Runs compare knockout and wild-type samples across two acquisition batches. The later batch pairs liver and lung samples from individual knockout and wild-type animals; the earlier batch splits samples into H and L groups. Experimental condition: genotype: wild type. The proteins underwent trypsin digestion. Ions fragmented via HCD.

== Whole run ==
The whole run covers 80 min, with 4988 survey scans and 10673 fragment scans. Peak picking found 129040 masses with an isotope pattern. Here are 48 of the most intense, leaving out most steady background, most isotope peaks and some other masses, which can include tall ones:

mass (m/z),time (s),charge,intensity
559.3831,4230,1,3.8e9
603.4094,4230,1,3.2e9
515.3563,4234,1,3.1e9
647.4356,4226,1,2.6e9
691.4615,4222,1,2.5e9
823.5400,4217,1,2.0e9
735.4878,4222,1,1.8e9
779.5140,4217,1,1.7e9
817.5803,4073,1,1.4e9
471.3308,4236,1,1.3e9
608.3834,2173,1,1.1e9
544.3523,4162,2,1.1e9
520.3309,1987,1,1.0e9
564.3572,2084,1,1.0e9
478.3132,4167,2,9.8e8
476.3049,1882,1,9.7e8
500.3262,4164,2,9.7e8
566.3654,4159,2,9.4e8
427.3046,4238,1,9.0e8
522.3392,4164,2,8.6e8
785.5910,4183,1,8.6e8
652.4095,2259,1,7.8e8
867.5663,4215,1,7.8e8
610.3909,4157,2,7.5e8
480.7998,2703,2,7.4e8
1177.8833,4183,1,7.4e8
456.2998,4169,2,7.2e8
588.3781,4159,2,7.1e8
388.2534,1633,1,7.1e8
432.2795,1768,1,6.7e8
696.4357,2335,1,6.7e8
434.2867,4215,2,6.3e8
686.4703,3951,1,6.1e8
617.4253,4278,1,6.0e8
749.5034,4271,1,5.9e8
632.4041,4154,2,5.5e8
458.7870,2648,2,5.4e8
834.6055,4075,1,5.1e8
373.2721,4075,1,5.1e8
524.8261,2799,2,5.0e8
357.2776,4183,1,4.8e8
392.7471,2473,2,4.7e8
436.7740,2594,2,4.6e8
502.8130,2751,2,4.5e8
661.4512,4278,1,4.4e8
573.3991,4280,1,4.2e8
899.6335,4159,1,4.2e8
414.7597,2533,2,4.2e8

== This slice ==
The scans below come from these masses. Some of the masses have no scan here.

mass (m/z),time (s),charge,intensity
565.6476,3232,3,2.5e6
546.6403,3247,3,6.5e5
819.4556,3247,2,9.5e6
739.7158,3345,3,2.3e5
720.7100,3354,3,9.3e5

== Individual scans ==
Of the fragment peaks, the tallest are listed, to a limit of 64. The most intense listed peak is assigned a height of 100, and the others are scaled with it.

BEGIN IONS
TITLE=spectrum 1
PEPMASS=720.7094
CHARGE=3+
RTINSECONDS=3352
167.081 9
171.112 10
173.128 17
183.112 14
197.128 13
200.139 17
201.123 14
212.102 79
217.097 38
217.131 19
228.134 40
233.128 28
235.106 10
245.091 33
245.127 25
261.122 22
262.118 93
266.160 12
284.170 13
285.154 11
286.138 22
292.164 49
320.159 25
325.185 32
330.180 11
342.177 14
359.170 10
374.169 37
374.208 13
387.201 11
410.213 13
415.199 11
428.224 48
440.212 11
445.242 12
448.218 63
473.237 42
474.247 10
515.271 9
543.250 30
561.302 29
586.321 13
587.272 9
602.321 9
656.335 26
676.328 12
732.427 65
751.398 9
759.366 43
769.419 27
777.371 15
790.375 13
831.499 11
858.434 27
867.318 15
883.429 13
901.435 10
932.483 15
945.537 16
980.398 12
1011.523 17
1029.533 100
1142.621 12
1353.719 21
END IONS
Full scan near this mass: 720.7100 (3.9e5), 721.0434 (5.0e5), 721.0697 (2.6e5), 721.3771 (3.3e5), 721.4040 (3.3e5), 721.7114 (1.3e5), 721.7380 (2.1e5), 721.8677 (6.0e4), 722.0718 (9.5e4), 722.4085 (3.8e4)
Ion assignments:
mz,ion
284.170,y2
428.224,y4
543.250,y5
656.335,y6
769.419,y7
932.483,y8
1029.533,y9
515.271,y9 2+
1142.621,y10
1353.719,y12
262.118,b2
266.160,y2-H2O
410.213,y4-H2O
320.159,y6-NH3 2+
1011.523,y9-H2O
245.091,b2-NH3
415.199,b4-NH3
790.375,b7-NH3
285.154,int NLG
286.138,int GLD
325.185,int PNL
359.170,int FPN
374.208,int LPY
473.237,int LDFP
602.321,int PYLID
Rank 1: FNLGLDFPNLPYLIDGSHK - very high

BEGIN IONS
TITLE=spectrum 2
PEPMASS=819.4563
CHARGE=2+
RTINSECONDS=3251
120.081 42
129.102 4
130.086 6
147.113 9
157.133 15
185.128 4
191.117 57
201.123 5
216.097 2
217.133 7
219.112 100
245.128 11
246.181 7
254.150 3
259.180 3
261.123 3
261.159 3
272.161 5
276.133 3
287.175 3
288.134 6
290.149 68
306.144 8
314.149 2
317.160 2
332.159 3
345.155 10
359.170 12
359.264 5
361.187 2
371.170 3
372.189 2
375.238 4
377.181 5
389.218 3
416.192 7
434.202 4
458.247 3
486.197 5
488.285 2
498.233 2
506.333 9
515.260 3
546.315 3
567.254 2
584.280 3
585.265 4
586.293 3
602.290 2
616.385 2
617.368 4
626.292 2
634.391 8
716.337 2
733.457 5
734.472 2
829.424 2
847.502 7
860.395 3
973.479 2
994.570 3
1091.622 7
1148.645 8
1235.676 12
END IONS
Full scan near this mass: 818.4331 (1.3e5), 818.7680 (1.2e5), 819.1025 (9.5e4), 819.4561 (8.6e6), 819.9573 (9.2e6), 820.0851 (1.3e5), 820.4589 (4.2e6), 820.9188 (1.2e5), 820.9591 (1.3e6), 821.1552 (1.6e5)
Ion assignments:
mz,ion
147.113,y1
246.181,y2
359.264,y3
506.333,y4
634.391,y5
733.457,y6
847.502,y7
994.570,y8
1091.622,y9
546.315,y9 2+
1148.645,y10
1235.676,y11
219.112,b2
290.149,b3
129.102,y1-H2O
130.086,y1-NH3
617.368,y5-NH3
191.117,a2
157.133,int AI-CO
185.128,int AI
201.123,int IS
217.133,int PF-CO
245.128,int PF
254.150,int AIS-H2O
261.159,int FL
272.161,int AIS
276.133,int QF
359.170,int PFN
361.187,int FNV
389.218,int QFL
416.192,int GPFN
488.285,int VQFL
586.293,int PFNVQ
120.081,imm(F)
Rank 1: AFAISGPFNVQFLVK - very high

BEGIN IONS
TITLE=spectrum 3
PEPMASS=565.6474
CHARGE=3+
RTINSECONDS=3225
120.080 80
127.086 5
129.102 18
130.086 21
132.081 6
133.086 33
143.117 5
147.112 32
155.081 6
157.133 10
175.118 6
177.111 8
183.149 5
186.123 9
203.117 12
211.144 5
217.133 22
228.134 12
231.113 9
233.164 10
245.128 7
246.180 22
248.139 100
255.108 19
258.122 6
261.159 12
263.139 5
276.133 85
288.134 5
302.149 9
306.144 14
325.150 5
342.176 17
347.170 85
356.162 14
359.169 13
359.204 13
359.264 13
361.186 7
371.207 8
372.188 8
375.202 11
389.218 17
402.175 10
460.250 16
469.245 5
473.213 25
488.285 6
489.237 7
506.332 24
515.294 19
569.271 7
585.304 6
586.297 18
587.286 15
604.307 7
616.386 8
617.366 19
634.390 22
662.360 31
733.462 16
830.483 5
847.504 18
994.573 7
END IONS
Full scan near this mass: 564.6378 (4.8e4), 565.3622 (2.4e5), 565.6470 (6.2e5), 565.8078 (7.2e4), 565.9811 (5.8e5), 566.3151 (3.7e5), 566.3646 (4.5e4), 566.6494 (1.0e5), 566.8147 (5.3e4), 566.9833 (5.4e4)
Relative to scan 2, the neutral mass is about 57.02 Da heavier. The peaks in common include that scan's y1, y2, y3, y4, y5, y6, y7 and y8. Moved by the same mass: scan 2's b2 to 276.133, b3 to 347.170.
Ion assignments:
mz,ion
147.112,y1
246.180,y2
359.264,y3
506.332,y4
634.390,y5
733.462,y6
847.504,y7
994.573,y8
276.133,b2
347.170,b3
460.250,b4
604.307,b6
129.102,y1-H2O
130.086,y1-NH3
617.366,y5-NH3
258.122,b2-H2O
586.297,b6-H2O
248.139,a2
127.086,int GP-CO
155.081,int GP
217.133,int PF-CO
228.134,int VQ
233.164,int FL-CO
245.128,int PF
261.159,int FL
302.149,int GPF
342.176,int NVQ
359.169,int PFN
361.186,int FNV
375.202,int VQF
389.218,int QFL
488.285,int VQFL
120.080,imm(F)
Rank 1: (+57.02)-AFAISGPFNVQFLVK - moderate

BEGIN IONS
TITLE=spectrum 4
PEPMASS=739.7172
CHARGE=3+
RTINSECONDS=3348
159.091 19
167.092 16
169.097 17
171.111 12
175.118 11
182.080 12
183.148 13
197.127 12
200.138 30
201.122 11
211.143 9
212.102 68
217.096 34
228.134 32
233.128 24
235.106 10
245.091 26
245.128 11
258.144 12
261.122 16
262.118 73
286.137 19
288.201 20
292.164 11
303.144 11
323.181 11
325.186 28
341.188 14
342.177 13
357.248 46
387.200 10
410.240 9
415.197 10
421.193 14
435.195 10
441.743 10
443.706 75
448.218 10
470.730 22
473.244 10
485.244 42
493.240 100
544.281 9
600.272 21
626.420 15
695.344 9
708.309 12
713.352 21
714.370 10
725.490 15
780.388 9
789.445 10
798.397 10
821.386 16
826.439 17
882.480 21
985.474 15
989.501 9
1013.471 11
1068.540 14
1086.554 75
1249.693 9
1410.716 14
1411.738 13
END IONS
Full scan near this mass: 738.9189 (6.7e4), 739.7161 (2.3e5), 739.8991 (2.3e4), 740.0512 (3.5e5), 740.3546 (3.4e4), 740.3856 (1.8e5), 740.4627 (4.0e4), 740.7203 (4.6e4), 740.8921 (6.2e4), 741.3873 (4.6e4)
Against scan 1, the neutral mass is about 57.02 Da heavier. The peaks in common include scan 1's b2. Shifted by that mass: scan 1's y2 to 341.188, y4 to 485.244, y5 to 600.272, y6 to 713.352, y7 to 826.439.
Ion assignments:
mz,ion
341.188,y2
485.244,y4
600.272,y5
713.352,y6
826.439,y7
989.501,y8
1086.554,y9
262.118,b2
323.181,y2-H2O
695.344,y6-H2O
1068.540,y9-H2O
245.091,b2-NH3
415.197,b4-NH3
286.137,int GLD
325.186,int PNL
Rank 1: FNLGLDFPNLPYLIDGSH(+57.02)K - moderate

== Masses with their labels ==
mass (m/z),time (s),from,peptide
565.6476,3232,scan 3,(+57.02)-AFAISGPFNVQFLVK (uncertain)
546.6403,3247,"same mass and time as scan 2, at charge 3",AFAISGPFNVQFLVK
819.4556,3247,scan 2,AFAISGPFNVQFLVK
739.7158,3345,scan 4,FNLGLDFPNLPYLIDGSH(+57.02)K (uncertain)
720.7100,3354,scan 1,FNLGLDFPNLPYLIDGSHK